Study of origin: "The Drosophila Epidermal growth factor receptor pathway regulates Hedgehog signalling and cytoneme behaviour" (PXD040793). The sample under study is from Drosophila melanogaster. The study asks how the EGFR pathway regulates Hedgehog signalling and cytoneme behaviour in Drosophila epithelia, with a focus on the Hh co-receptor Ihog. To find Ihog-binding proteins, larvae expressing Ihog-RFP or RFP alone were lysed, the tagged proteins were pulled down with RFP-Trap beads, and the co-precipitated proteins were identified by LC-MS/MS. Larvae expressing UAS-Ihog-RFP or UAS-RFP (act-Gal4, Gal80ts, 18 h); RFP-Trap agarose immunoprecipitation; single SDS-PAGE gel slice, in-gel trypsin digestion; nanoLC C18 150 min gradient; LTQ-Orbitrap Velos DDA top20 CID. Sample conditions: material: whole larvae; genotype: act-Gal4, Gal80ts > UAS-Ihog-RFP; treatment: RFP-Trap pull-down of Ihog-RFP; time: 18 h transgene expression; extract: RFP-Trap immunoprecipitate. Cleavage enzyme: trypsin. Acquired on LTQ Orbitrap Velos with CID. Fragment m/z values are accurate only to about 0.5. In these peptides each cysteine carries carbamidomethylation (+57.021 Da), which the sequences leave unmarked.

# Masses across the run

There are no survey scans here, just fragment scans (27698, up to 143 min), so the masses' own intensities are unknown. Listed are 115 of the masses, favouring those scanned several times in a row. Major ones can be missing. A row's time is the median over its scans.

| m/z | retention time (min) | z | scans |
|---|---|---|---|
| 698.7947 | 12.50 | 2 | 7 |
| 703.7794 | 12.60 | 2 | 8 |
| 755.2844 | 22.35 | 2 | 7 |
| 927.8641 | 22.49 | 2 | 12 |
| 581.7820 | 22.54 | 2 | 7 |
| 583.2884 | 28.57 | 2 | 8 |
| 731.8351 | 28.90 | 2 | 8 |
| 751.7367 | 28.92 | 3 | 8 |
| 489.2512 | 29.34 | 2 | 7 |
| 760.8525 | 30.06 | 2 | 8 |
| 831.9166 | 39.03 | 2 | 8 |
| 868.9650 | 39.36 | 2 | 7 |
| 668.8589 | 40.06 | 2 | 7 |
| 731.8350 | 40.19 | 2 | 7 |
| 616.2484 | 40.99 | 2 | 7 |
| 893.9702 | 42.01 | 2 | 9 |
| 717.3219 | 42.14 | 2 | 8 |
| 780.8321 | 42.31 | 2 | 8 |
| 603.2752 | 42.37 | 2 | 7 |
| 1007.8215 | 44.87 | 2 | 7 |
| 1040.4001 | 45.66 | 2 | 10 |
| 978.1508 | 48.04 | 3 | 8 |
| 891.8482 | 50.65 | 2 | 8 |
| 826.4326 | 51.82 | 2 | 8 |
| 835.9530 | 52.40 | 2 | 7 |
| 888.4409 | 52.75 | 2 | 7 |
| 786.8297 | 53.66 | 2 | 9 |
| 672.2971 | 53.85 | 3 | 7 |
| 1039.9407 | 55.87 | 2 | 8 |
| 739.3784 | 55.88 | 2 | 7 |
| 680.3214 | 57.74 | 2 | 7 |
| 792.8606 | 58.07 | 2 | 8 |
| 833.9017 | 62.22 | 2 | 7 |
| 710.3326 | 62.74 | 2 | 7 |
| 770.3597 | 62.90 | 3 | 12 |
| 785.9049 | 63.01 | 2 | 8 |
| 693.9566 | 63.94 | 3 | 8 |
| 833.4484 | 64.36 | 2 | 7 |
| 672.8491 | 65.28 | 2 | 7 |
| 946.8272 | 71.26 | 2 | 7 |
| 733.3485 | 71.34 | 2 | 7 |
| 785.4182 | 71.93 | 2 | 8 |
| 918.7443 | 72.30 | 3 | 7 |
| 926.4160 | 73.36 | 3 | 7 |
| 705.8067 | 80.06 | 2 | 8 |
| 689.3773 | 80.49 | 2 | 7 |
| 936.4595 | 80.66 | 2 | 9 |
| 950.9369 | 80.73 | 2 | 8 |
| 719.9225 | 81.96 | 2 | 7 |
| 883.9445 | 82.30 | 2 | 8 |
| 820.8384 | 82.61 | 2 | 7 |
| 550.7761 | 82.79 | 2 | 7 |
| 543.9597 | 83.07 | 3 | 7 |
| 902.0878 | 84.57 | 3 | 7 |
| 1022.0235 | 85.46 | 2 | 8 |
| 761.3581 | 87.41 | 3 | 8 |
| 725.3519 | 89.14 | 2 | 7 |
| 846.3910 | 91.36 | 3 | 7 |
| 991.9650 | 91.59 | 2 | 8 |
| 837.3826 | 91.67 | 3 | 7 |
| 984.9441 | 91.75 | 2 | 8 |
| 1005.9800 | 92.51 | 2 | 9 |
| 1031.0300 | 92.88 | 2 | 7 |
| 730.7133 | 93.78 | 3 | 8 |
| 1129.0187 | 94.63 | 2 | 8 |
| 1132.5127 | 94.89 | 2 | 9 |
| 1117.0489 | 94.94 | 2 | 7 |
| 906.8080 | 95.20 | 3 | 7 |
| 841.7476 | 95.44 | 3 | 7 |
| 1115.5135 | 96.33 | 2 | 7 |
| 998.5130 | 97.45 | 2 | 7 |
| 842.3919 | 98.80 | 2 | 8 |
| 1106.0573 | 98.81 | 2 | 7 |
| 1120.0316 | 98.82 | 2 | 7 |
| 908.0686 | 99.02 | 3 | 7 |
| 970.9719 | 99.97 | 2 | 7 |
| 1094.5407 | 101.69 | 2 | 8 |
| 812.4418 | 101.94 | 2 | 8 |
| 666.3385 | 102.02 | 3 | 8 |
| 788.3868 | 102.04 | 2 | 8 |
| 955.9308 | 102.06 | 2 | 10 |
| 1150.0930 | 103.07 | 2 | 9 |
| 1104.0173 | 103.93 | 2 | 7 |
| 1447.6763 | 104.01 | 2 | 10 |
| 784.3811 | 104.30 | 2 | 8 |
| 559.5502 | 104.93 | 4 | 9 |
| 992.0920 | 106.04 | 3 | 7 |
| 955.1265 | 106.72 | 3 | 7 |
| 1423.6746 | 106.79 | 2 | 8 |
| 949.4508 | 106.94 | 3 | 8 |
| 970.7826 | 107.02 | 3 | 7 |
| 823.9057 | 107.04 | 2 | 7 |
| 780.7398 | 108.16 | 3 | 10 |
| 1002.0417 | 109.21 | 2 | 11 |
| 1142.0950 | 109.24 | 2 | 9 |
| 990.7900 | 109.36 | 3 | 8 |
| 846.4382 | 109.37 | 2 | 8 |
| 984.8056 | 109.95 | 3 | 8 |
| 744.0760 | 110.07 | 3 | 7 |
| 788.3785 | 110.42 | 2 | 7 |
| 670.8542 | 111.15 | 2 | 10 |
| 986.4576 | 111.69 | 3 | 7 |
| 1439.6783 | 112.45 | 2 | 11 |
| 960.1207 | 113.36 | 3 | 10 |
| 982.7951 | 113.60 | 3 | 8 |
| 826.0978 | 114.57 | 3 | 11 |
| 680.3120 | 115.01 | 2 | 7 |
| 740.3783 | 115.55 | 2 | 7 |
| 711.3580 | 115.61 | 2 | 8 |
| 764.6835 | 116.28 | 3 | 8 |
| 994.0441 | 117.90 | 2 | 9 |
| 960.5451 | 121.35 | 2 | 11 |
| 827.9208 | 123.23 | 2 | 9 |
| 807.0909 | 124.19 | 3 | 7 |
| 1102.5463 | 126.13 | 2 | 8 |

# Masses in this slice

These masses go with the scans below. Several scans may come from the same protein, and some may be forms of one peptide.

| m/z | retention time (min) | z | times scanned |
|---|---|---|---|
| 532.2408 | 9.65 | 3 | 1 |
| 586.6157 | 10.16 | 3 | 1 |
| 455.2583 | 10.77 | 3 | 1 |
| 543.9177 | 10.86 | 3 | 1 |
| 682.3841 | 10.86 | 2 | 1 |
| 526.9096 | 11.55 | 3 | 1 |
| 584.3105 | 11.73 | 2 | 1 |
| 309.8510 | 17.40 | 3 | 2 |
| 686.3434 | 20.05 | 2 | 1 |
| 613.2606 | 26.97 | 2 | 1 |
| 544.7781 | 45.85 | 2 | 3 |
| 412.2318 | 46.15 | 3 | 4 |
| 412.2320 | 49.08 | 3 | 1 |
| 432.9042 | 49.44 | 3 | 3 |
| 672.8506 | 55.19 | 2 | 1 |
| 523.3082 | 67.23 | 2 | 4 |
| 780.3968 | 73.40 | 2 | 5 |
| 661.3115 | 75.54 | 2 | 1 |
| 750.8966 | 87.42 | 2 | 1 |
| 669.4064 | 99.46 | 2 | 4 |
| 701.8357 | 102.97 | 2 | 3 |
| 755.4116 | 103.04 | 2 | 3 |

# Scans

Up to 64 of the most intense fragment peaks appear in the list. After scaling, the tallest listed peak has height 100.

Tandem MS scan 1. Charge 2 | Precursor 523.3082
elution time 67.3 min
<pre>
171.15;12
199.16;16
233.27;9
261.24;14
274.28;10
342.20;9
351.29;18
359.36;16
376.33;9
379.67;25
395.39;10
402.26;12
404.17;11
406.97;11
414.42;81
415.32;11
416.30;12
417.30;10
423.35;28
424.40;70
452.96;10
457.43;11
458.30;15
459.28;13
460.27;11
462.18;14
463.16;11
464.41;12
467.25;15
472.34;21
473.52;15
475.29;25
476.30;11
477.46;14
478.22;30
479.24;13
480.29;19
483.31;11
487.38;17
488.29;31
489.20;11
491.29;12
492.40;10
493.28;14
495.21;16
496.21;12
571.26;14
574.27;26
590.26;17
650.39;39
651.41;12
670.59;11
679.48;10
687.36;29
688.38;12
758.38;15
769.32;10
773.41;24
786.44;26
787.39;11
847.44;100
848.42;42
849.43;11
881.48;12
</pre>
Ranked matches:
1. VVCLVQLSK 0.98
Annotation: y7 847.44, y7²⁺ 424.40, y7+i 848.42, y6 687.36, y5 574.27, y4 475.29, b4 472.34, b2 199.16, b3 359.36, b5 571.26, a2 171.15, b8-H2O 881.48, y6+i 688.38

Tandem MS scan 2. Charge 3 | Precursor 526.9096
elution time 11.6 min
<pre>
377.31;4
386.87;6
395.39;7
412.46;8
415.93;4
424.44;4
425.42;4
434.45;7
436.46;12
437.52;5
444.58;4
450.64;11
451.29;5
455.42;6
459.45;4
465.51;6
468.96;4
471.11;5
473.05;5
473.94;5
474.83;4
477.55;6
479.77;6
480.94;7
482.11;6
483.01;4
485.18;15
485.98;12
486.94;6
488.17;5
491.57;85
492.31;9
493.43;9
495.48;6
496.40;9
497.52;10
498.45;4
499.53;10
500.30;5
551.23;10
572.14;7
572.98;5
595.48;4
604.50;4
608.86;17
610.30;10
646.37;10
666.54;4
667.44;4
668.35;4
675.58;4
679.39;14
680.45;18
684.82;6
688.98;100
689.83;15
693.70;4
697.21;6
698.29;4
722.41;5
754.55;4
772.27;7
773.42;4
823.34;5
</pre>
Ranked matches:
1. AMCRPGVQQDSSSR 0.99
Annotation: y12²⁺ 688.98, y11²⁺ 608.86, y6 679.39, y4 436.46, b8²⁺ 450.64, y5 551.23, y4+i 437.52

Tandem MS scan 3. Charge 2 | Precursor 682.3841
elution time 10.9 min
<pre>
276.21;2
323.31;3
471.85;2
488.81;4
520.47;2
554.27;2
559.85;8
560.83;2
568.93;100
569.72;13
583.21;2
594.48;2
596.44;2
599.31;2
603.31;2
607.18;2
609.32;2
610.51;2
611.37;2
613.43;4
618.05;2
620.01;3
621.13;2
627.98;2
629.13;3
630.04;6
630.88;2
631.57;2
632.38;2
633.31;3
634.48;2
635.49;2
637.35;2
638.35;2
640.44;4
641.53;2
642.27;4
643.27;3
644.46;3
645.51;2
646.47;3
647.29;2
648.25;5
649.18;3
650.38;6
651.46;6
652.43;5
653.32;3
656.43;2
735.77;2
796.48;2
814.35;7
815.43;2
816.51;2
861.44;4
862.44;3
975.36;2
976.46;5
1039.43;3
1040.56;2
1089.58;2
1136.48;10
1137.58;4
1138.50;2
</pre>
Ranked matches:
1. VKPPKPAPGTDEK 0.99
Annotation: y11²⁺ 568.93, y11 1136.48, y8 814.35, y11+i 1137.58, y10 1039.43, y2 276.21, y10+i 1040.56

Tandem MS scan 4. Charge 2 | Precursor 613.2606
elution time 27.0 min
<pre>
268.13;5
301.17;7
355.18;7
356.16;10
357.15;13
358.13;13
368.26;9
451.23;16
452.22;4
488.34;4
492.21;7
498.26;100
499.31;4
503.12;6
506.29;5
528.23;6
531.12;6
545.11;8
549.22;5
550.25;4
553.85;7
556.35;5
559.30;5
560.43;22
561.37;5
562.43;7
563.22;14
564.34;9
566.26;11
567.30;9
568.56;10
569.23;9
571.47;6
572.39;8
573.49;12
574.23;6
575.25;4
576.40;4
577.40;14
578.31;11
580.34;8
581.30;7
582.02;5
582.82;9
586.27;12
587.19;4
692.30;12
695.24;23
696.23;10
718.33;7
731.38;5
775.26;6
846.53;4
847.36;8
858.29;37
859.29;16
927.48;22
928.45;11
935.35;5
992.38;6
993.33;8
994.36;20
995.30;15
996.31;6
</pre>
Ranked matches:
1. TEHYEDFER 0.99
Annotation: y7²⁺ 498.26, y6 858.29, y5 695.24, y6+i 859.29, y3 451.23, y4 566.26, y5+i 696.23, b3 368.26, b4 531.12, b6 775.26, y4-NH3 549.22, y3+i 452.22

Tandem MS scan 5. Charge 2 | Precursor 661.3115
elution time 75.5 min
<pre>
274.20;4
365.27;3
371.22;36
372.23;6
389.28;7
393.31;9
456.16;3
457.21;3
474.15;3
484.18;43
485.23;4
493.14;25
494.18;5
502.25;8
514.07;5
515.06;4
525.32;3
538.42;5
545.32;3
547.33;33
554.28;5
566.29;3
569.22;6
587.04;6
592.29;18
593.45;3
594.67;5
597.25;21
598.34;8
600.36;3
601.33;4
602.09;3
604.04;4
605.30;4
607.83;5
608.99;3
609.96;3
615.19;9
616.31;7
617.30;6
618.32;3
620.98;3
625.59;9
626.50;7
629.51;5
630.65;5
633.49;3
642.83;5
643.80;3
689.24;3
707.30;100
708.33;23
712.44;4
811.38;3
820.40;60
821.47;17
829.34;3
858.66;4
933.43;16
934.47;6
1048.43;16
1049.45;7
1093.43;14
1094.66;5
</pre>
Ranked matches:
1. EVCLIDVCADK 0.99
Annotation: y6 707.30, y7 820.40, b4-H2O 484.18, b3-H2O 371.22, y9²⁺ 547.33, y4 493.14, y6+i 708.33, b5-H2O or y10²⁺ 597.25, y5 592.29, y7+i 821.47, y8 933.43, y9 1093.43, b5 615.19, b4 502.25, b3 389.28, y8+i 934.47, b3-H2O+i 372.23, y4+i 494.18, b7-H2O 811.38, b7 829.34, y5+i 593.45, a4 474.15, y6-H2O 689.24

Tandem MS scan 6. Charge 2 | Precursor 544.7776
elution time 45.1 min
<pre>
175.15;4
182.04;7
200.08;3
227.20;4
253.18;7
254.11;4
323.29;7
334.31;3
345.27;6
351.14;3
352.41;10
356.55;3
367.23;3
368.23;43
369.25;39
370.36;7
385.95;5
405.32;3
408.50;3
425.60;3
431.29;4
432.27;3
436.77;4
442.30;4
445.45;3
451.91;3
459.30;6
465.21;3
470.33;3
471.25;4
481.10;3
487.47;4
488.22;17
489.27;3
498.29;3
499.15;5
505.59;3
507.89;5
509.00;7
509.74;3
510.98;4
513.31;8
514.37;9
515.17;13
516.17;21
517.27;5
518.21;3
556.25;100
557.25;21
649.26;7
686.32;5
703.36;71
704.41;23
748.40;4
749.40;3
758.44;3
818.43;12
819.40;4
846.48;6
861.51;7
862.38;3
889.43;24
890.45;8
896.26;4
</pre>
Ranked matches:
1. QAADFPNGIR 0.99
Annotation: y5 556.25, y6 703.36, b4-H2O 368.23, y8 889.43, y6+i 704.41, y5+i 557.25, b5-NH3 516.17, b5-H2O 515.17, y7 818.43, y6²⁺ 352.41, y8+i 890.45, b3-H2O 253.18, b2-H2O 182.04, y3 345.27, y4 459.30, b5-NH3+i 517.27, y6-NH3 686.32, y1 175.15, y4-NH3 442.30, y7+i 819.40, b2 200.08

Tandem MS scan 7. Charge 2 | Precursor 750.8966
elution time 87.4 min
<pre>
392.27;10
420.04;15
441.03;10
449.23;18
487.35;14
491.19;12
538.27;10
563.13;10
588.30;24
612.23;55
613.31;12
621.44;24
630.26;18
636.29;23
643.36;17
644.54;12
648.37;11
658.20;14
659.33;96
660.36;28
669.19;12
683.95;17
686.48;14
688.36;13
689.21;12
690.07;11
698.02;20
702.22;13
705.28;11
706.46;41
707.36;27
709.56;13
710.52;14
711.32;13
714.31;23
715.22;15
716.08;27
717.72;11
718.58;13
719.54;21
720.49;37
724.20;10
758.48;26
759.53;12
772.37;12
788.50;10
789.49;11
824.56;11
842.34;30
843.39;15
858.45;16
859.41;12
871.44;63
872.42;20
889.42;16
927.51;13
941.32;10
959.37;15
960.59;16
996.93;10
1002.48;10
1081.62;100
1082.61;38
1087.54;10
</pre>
Ranked matches:
1. SGDCPILVATAVAAR 0.99
Annotation: y11 1081.62, y7 659.33, y9 871.44, b6-H2O 612.23, y11+i 1082.61, b8 842.34, y7+i 660.36, y8 758.48, y12²⁺ 621.44, y6 588.30, y9+i 872.42, b6 630.26, b8+i 843.39, b4 420.04, y5 487.35, y8+i 759.53, b6-H2O+i 613.31

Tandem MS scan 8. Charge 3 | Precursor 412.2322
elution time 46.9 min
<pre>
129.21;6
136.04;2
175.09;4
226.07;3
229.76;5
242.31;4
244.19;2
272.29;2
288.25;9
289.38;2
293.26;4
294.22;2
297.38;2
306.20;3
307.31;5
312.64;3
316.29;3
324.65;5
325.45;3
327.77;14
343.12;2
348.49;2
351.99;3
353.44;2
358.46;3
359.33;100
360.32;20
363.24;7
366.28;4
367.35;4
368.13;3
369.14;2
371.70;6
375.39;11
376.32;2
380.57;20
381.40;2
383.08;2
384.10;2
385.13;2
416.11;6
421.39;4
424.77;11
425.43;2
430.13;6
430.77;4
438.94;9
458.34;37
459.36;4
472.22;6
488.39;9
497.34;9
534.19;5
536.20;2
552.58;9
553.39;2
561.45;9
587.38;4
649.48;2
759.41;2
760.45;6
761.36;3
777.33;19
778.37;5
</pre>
Ranked matches:
1. QDDKYLLALR 0.85
Annotation: y3 359.33, y3+i 360.32, y2 288.25, b7²⁺ or y7²⁺ 438.94, y1 175.09, imm(Y) 136.04

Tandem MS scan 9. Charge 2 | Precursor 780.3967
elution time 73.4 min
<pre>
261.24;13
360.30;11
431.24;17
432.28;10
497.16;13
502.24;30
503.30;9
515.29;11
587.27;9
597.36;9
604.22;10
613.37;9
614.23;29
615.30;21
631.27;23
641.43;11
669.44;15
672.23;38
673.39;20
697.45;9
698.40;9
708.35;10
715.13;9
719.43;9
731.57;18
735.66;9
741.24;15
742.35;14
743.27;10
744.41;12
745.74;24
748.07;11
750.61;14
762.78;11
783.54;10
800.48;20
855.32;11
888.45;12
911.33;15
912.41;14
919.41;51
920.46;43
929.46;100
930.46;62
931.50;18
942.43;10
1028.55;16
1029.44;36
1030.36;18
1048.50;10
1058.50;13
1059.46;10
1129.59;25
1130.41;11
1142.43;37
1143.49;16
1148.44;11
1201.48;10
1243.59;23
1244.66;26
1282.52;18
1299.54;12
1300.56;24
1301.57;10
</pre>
Ranked matches:
1. GCVTNVEQGLAAVNK 0.99
Annotation: y9 929.46, y9+i 930.46, y7 672.23, y11 1142.43, y5 502.24, b6-NH3 614.23, b11 1129.59, y12 1243.59, b6 631.27, y6 615.30, y7+i 673.39, y8 800.48, b13-NH3 1282.52, y4 431.24, y11+i 1143.49, y10 1028.55, y2 261.24, b10 1058.50, b8 888.45, b13 1299.54, b5-NH3 or y10²⁺ 515.29, y3 360.30, b11+i 1130.41, b10+i 1059.46, y6-H2O 597.36, y5+i 503.30

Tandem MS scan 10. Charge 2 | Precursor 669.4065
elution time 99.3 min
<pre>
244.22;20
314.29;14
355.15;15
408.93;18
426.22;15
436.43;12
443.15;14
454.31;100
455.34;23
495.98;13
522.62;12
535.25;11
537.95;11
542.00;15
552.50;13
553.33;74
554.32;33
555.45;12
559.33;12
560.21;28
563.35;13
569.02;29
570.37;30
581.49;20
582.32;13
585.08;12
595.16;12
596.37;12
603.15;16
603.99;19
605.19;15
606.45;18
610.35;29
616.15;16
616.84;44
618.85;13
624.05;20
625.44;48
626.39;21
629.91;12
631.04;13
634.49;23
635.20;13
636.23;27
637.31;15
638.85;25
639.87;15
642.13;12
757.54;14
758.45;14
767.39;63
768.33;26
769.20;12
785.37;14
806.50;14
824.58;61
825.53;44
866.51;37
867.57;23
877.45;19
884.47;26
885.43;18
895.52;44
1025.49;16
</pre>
Ranked matches:
1. SLLEAGTIVPLPK 0.99
Annotation: y4 454.31, y5 553.33, y7 767.39, y8 824.58, y9 895.52, b9-H2O 866.51, y5+i 554.32, b9 884.47, y7+i 768.33, y4+i 455.34, b9-H2O+i 867.57, y2 244.22, b9+i 885.43, b4 443.15, b3 314.29, y8-H2O 806.50, b8 785.37

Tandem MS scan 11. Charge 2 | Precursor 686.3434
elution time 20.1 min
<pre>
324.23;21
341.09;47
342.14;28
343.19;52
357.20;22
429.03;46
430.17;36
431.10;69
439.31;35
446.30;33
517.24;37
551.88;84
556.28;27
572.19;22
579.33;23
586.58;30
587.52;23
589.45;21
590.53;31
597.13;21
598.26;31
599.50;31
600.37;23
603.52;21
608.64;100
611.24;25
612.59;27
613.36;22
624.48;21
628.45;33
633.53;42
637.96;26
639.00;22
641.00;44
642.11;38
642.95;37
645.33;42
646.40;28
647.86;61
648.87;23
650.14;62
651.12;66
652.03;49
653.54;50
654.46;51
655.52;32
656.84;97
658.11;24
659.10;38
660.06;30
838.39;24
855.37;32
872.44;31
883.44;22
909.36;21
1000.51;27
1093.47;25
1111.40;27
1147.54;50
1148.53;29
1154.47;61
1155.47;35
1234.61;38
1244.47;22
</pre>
Ranked matches:
1. HSFQNLQANANK 0.99
Annotation: y10 1147.54, y6 645.33, y11 1234.61, y5 517.24, y4 446.30, b7 855.37, y8 872.44, y10+i 1148.53, b10²⁺ 556.28, y9 1000.51, b10 1111.40, b10-H2O 1093.47, b7-NH3 838.39, b8-NH3 909.36, b5-NH3 597.13

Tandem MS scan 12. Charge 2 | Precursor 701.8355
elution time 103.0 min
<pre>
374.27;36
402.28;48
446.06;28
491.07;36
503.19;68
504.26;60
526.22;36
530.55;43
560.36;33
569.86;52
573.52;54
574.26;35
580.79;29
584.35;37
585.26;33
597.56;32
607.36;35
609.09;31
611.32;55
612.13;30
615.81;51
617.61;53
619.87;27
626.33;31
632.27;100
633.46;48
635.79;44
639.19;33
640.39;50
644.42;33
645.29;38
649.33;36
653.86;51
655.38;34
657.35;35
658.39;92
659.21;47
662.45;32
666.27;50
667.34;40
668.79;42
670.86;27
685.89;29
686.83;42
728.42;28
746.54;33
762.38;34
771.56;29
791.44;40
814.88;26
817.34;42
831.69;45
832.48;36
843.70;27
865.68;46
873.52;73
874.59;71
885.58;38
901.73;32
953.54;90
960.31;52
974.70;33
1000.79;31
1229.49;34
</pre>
Ranked matches:
1. [Acetyl]-MDLQQLEEQAR 0.99
Annotation: y5 632.27, b5 658.39, y7 873.52, y4 503.19, b3 402.28, y5+i 633.46, b5+i 659.21, y3 or a3 374.27, y10 1229.49, b6 771.56, y6-NH3 728.42

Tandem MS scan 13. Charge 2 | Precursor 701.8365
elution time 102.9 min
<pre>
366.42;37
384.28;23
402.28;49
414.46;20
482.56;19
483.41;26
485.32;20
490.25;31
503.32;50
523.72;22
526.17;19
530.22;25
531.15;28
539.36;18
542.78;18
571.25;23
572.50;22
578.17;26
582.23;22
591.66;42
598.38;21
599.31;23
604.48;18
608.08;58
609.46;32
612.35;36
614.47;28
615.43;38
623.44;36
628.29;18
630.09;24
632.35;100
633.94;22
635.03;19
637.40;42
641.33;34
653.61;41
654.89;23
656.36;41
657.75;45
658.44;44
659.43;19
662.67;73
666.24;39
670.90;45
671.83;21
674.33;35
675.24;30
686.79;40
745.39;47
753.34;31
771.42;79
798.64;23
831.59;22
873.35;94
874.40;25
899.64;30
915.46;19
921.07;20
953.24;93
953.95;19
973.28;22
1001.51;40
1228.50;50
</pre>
Same precursor as scan 12 and at about the same time. Recurring here: scan 12's b3, b5, b6, y4, y5 and y7.
Ranked matches:
1. [Acetyl]-MDLQQLEEQAR 0.99
Annotation: y5 632.35, y7 873.35, b6 771.42, y4 503.32, b10 1228.50, b3 402.28, y6 745.39, b5 658.44, y8 1001.51, y10²⁺ 615.43, y7+i 874.40, b4 530.22, b3-H2O 384.28, y4-H2O 485.32, b5+i 659.43

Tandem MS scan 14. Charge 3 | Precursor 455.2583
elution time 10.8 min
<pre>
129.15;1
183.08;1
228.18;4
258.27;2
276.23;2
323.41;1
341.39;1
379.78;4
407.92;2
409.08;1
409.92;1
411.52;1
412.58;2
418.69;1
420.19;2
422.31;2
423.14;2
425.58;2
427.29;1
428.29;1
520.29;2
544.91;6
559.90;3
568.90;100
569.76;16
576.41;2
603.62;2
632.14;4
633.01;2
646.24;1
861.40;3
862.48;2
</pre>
Ranked matches:
1. VKPPKPAPGTDEK 0.99
Annotation: y11²⁺ 568.90, b11²⁺ 544.91, b2 228.18, y11³⁺ 379.78, y11-H2O²⁺ 559.90, y8²⁺ 407.92, y2 276.23, b4 422.31

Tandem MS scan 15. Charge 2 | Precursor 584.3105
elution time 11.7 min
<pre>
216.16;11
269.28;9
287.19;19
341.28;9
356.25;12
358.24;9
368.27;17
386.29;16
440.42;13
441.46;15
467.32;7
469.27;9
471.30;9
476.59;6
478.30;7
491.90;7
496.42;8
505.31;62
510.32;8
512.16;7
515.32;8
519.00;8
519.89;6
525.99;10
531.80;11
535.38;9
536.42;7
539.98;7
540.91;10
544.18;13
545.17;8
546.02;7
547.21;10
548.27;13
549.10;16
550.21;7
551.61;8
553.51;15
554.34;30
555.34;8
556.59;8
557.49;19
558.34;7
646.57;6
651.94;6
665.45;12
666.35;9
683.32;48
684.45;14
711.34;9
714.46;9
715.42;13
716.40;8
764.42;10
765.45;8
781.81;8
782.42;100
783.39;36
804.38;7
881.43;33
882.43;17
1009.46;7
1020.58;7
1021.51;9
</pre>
Ranked matches:
1. SAGAVVENGVHK 0.99
Annotation: y7 782.42, y10²⁺ 505.31, y6 683.32, y7+i 783.39, y8 881.43, y5 554.34, b4 287.19, y8+i 882.43, b5-H2O 368.27, b5 386.29, y8²⁺ 441.46, y6+i 684.45, y4 440.42, b3 216.16, y11²⁺ 540.91, y7-H2O 764.42, b8-NH3 711.34, b11 1021.51, a5 358.24, y5+i 555.34, y10-H2O²⁺ 496.42, b6-H2O 467.32, y10 1009.46

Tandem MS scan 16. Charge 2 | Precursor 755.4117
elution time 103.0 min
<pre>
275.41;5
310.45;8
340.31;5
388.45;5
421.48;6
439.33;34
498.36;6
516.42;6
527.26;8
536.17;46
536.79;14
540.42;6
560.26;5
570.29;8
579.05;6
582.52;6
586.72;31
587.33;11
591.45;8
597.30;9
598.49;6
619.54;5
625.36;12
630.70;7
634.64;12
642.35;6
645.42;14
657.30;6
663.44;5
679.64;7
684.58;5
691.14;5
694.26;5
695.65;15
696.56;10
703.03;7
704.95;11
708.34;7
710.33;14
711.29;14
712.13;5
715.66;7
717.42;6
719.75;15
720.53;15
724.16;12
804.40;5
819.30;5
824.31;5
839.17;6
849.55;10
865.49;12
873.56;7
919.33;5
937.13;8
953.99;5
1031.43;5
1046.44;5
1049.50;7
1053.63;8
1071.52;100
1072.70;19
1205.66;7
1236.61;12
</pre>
Ranked matches:
1. [Gln->pyro-Glu]-QILTPTEVEQLQK 0.99
Annotation: y9 1071.52, b5 536.17, b4 439.33, y10²⁺ 586.72, y9+i 1072.70, y5 645.42, y11-H2O²⁺ 634.64, b8 865.49, a3 310.45, y9-H2O 1053.63, y7 873.56, b4-H2O 421.48, y4-H2O 498.36, y4 516.42, y2 275.41, y3 388.45

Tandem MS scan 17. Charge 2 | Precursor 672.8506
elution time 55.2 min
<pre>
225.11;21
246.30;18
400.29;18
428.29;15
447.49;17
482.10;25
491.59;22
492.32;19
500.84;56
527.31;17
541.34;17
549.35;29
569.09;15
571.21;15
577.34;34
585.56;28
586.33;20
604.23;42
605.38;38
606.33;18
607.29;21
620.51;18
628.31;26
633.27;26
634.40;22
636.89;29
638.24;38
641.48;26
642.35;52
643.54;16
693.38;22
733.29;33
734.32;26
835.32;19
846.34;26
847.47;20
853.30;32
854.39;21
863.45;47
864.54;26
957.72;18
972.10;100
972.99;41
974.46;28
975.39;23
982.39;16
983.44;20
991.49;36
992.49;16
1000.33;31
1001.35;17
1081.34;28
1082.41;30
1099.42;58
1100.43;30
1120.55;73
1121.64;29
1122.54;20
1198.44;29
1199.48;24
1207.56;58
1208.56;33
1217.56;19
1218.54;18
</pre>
Ranked matches:
1. HSEQGLSNFVVK 0.99
Annotation: y10 1120.55, y11 1207.56, b10 1099.42, b9²⁺ 500.84, y8 863.45, y11²⁺ 604.23, y9 991.49, y11+i 1208.56, b8 853.30, b9 1000.33, b10+i 1100.43, b10-NH3 1082.41, b11 1198.44, y10+i 1121.64, b10-H2O 1081.34, y9-NH3 974.46, y8+i 864.54, b4 482.10, b11+i 1199.48, y6 693.38, b8+i 854.39, b2 225.11, b9-NH3 983.44, y4 492.32, b8-H2O 835.32, y5 606.33, b9+i 1001.35, y9+i 992.49, b9-H2O 982.39

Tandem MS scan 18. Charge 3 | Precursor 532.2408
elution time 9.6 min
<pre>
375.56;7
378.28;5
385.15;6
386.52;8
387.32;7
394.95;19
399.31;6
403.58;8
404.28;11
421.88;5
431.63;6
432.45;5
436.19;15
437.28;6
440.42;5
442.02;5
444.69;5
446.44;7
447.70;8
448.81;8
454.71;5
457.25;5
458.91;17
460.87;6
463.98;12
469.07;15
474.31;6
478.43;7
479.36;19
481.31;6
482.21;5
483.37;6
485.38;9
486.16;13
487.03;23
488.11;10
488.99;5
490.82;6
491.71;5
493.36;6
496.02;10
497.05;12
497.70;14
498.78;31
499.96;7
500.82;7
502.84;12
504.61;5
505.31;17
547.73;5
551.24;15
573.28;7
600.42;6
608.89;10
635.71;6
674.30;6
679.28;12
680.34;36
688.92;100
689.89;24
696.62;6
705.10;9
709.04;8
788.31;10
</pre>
Against scan 2, the neutral mass is about 15.99 Da heavier. Recurring here: scan 2's y4, y5, y6, y11²⁺ and y12²⁺. Shifted by that mass, divided by the ion's charge: scan 2's b8²⁺ to 458.91.
Ranked matches:
1. AM[Oxidation]CRPGVQQDSSSR 0.90
2. AMCRP[Oxidation]GVQQDSSSR 0.10
The peaks do not settle the modification site.
Annotation, assuming the first: y12²⁺ 688.92, b7²⁺ 394.95, b8²⁺ 458.91, y4 436.19, y5 551.24, y6 679.28, y7²⁺ 404.28, b7 788.31, y11²⁺ 608.89, y4+i 437.28

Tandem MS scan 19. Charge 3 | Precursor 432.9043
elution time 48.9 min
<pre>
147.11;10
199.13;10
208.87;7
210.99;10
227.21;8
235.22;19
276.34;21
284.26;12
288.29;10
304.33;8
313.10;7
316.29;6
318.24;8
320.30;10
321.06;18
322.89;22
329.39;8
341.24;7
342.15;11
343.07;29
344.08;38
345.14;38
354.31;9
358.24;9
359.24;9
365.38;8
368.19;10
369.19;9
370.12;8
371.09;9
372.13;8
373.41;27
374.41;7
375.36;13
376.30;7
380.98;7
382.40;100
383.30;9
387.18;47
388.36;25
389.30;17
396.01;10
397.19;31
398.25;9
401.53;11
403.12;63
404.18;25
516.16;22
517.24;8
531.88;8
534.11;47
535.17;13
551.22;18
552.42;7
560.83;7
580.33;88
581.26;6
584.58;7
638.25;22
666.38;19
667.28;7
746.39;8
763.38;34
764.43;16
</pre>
Ranked matches: not identified

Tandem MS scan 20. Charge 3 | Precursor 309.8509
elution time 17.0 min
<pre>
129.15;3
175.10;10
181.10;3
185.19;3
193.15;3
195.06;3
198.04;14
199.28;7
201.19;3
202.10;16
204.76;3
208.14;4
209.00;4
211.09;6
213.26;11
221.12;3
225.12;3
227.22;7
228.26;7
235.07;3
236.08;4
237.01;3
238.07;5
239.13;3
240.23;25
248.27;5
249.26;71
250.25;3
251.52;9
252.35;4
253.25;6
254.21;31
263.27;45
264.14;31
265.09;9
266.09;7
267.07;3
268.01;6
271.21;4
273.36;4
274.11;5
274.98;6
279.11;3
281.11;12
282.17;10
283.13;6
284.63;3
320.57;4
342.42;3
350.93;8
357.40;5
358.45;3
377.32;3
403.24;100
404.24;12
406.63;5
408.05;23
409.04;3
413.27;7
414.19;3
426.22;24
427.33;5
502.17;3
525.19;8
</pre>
Ranked matches:
1. ARPTVDIR 0.95
Annotation: y3 403.24, b5²⁺ 263.27, b5-H2O²⁺ 254.21, b4 426.22, y3²⁺ 202.10, y3+i 404.24, y1 175.10, y4²⁺ 251.52, b5 525.19, b4+i 427.33

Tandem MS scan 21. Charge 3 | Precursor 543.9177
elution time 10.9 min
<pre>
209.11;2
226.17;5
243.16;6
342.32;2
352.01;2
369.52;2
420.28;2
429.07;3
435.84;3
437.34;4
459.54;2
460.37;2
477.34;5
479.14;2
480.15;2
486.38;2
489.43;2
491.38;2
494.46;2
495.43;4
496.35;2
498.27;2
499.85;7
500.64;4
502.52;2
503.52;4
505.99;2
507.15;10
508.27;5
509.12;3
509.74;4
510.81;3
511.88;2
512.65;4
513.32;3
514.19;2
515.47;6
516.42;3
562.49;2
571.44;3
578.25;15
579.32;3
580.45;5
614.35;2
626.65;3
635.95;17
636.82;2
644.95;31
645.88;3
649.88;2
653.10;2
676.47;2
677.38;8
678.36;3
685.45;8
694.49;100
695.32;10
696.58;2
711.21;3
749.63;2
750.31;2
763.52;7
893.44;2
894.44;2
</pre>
Ranked matches:
1. NQVEEHSEVASSEGK 0.99
Annotation: y13²⁺ 694.49, y12²⁺ 644.95, y12-H2O²⁺ 635.95, y6 578.25, y5 507.15, y13-H2O²⁺ 685.45, y7 677.38, b2 243.16, y11²⁺ 580.45, b8²⁺ 477.34, y6+i 579.32, y7+i 678.36, b3 342.32, y9 893.44

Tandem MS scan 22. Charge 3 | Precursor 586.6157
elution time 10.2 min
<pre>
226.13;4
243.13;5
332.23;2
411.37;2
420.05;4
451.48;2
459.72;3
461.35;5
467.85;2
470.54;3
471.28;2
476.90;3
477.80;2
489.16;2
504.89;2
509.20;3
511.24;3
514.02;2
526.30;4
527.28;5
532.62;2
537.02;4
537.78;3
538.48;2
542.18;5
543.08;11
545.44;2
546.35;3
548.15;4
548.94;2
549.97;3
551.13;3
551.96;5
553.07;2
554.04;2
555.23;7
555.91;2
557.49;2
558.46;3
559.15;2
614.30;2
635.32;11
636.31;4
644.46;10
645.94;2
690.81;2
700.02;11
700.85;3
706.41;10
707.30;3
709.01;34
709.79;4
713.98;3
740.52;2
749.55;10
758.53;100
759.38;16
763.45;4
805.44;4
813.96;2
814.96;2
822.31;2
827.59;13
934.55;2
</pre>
Relative to scan 21, this peptide measures about 128.09 Da heavier. Shared peaks include scan 21's b2. Moved by the same mass, divided by the ion's charge: scan 21's y5 to 635.32 (y6 here), y6 to 706.41 (y7 here), y7 to 805.44 (y8 here), y11²⁺ to 644.46 (y12²⁺ here), y12²⁺ to 709.01 (y13²⁺ here).
Ranked matches:
1. NQVEEHSEVASSEGKK 0.99
Annotation: y14²⁺ 758.53, y13²⁺ 709.01, y13-H2O²⁺ 700.02, y6 635.32, y12²⁺ 644.46, y7 706.41, y14-H2O²⁺ 749.55, b2 243.13, y4 461.35, b2-NH3 226.13, y8 805.44, y6+i 636.31, y7+i 707.30, y10²⁺ 511.24, b13²⁺ 713.98, b4 471.28, y9²⁺ 467.85, y3 332.23, y9 934.55

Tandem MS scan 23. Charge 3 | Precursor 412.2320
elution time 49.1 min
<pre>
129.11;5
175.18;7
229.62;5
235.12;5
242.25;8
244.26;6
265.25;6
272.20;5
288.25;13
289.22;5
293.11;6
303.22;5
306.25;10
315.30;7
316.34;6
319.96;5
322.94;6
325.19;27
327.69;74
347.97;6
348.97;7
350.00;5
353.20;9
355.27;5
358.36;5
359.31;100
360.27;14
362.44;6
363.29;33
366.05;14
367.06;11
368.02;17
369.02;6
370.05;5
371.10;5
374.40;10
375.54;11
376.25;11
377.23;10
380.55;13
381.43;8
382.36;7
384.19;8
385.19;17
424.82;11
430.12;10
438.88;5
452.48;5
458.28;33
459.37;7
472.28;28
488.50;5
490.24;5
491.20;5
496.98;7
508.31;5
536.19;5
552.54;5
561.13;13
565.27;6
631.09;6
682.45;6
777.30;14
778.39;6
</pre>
The same precursor as scan 8, but 2 min later. Recurring here: that scan's y1, y2 and y3.
Ranked matches:
1. QDDKYLLALR 0.95
Annotation: y3 359.31, y4 472.28, y3+i 360.27, y2 288.25, y1 175.18

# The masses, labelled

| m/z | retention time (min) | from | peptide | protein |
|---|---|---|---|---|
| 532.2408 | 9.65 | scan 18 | AM[Oxidation]CRPGVQQDSSSR (site uncertain) | Jabba |
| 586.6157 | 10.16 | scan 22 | NQVEEHSEVASSEGKK | RE18415p (Q9VF05) |
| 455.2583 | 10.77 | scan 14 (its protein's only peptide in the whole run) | VKPPKPAPGTDEK | snf (rests on one peptide) |
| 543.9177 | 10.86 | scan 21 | NQVEEHSEVASSEGK | RE18415p (Q9VF05) |
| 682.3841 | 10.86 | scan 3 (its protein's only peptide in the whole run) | VKPPKPAPGTDEK | snf (rests on one peptide) |
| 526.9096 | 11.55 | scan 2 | AMCRPGVQQDSSSR | Jabba |
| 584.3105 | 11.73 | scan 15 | SAGAVVENGVHK | Jabba |
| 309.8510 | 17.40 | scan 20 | ARPTVDIR | Acc |
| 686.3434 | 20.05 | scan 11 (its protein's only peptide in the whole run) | HSFQNLQANANK | Amph (rests on one peptide) |
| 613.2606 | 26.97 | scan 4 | TEHYEDFER | Sec6 |
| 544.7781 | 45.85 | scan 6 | QAADFPNGIR | RE18415p (Q9VF05) |
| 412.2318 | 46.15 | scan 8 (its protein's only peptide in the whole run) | QDDKYLLALR | drongo (rests on one peptide) |
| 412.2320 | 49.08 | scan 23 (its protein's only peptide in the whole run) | QDDKYLLALR | drongo (rests on one peptide) |
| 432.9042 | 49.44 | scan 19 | unknown | - |
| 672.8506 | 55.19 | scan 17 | HSEQGLSNFVVK | Jabba |
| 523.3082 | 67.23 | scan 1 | VVCLVQLSK | Srp72 |
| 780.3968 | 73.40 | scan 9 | GCVTNVEQGLAAVNK | Acc |
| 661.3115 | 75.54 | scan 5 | EVCLIDVCADK | Ldh |
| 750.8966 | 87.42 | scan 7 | SGDCPILVATAVAAR | bel |
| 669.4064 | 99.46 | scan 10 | SLLEAGTIVPLPK | Pepck1 |
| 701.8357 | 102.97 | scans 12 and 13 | [Acetyl]-MDLQQLEEQAR | Sec6 |
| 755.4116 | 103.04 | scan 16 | [Gln->pyro-Glu]-QILTPTEVEQLQK | Ldh |

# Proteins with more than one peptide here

- Scans 2, 15, 17 and 18: 3 peptides of Jabba, isoform C (Jabba, B7YZK5). These scans cover residues 170-183, 189-200 and 277-288 of its 560 residues.
- Scans 4, 12 and 13: 2 peptides of Exocyst complex component 3 (Sec6, Q9V8K2). These scans cover residues 1-11 and 517-525 of its 738 residues.
- Scans 5 and 16: 2 peptides of L-lactate dehydrogenase (Ldh, Q95028). These scans cover residues 47-57 and 306-318 of its 332 residues.
- Scans 6, 21 and 22: 3 peptides of RE18415p (Dmel\CG5516, Q9VF05). These scans cover residues 20-29 and 73-88 of its 176 residues.
- Scans 9 and 20: 2 peptides of Acetyl-CoA carboxylase, isoform A (Acc, A1Z784). These scans cover residues 426-440 and 1750-1757 of its 2482 residues.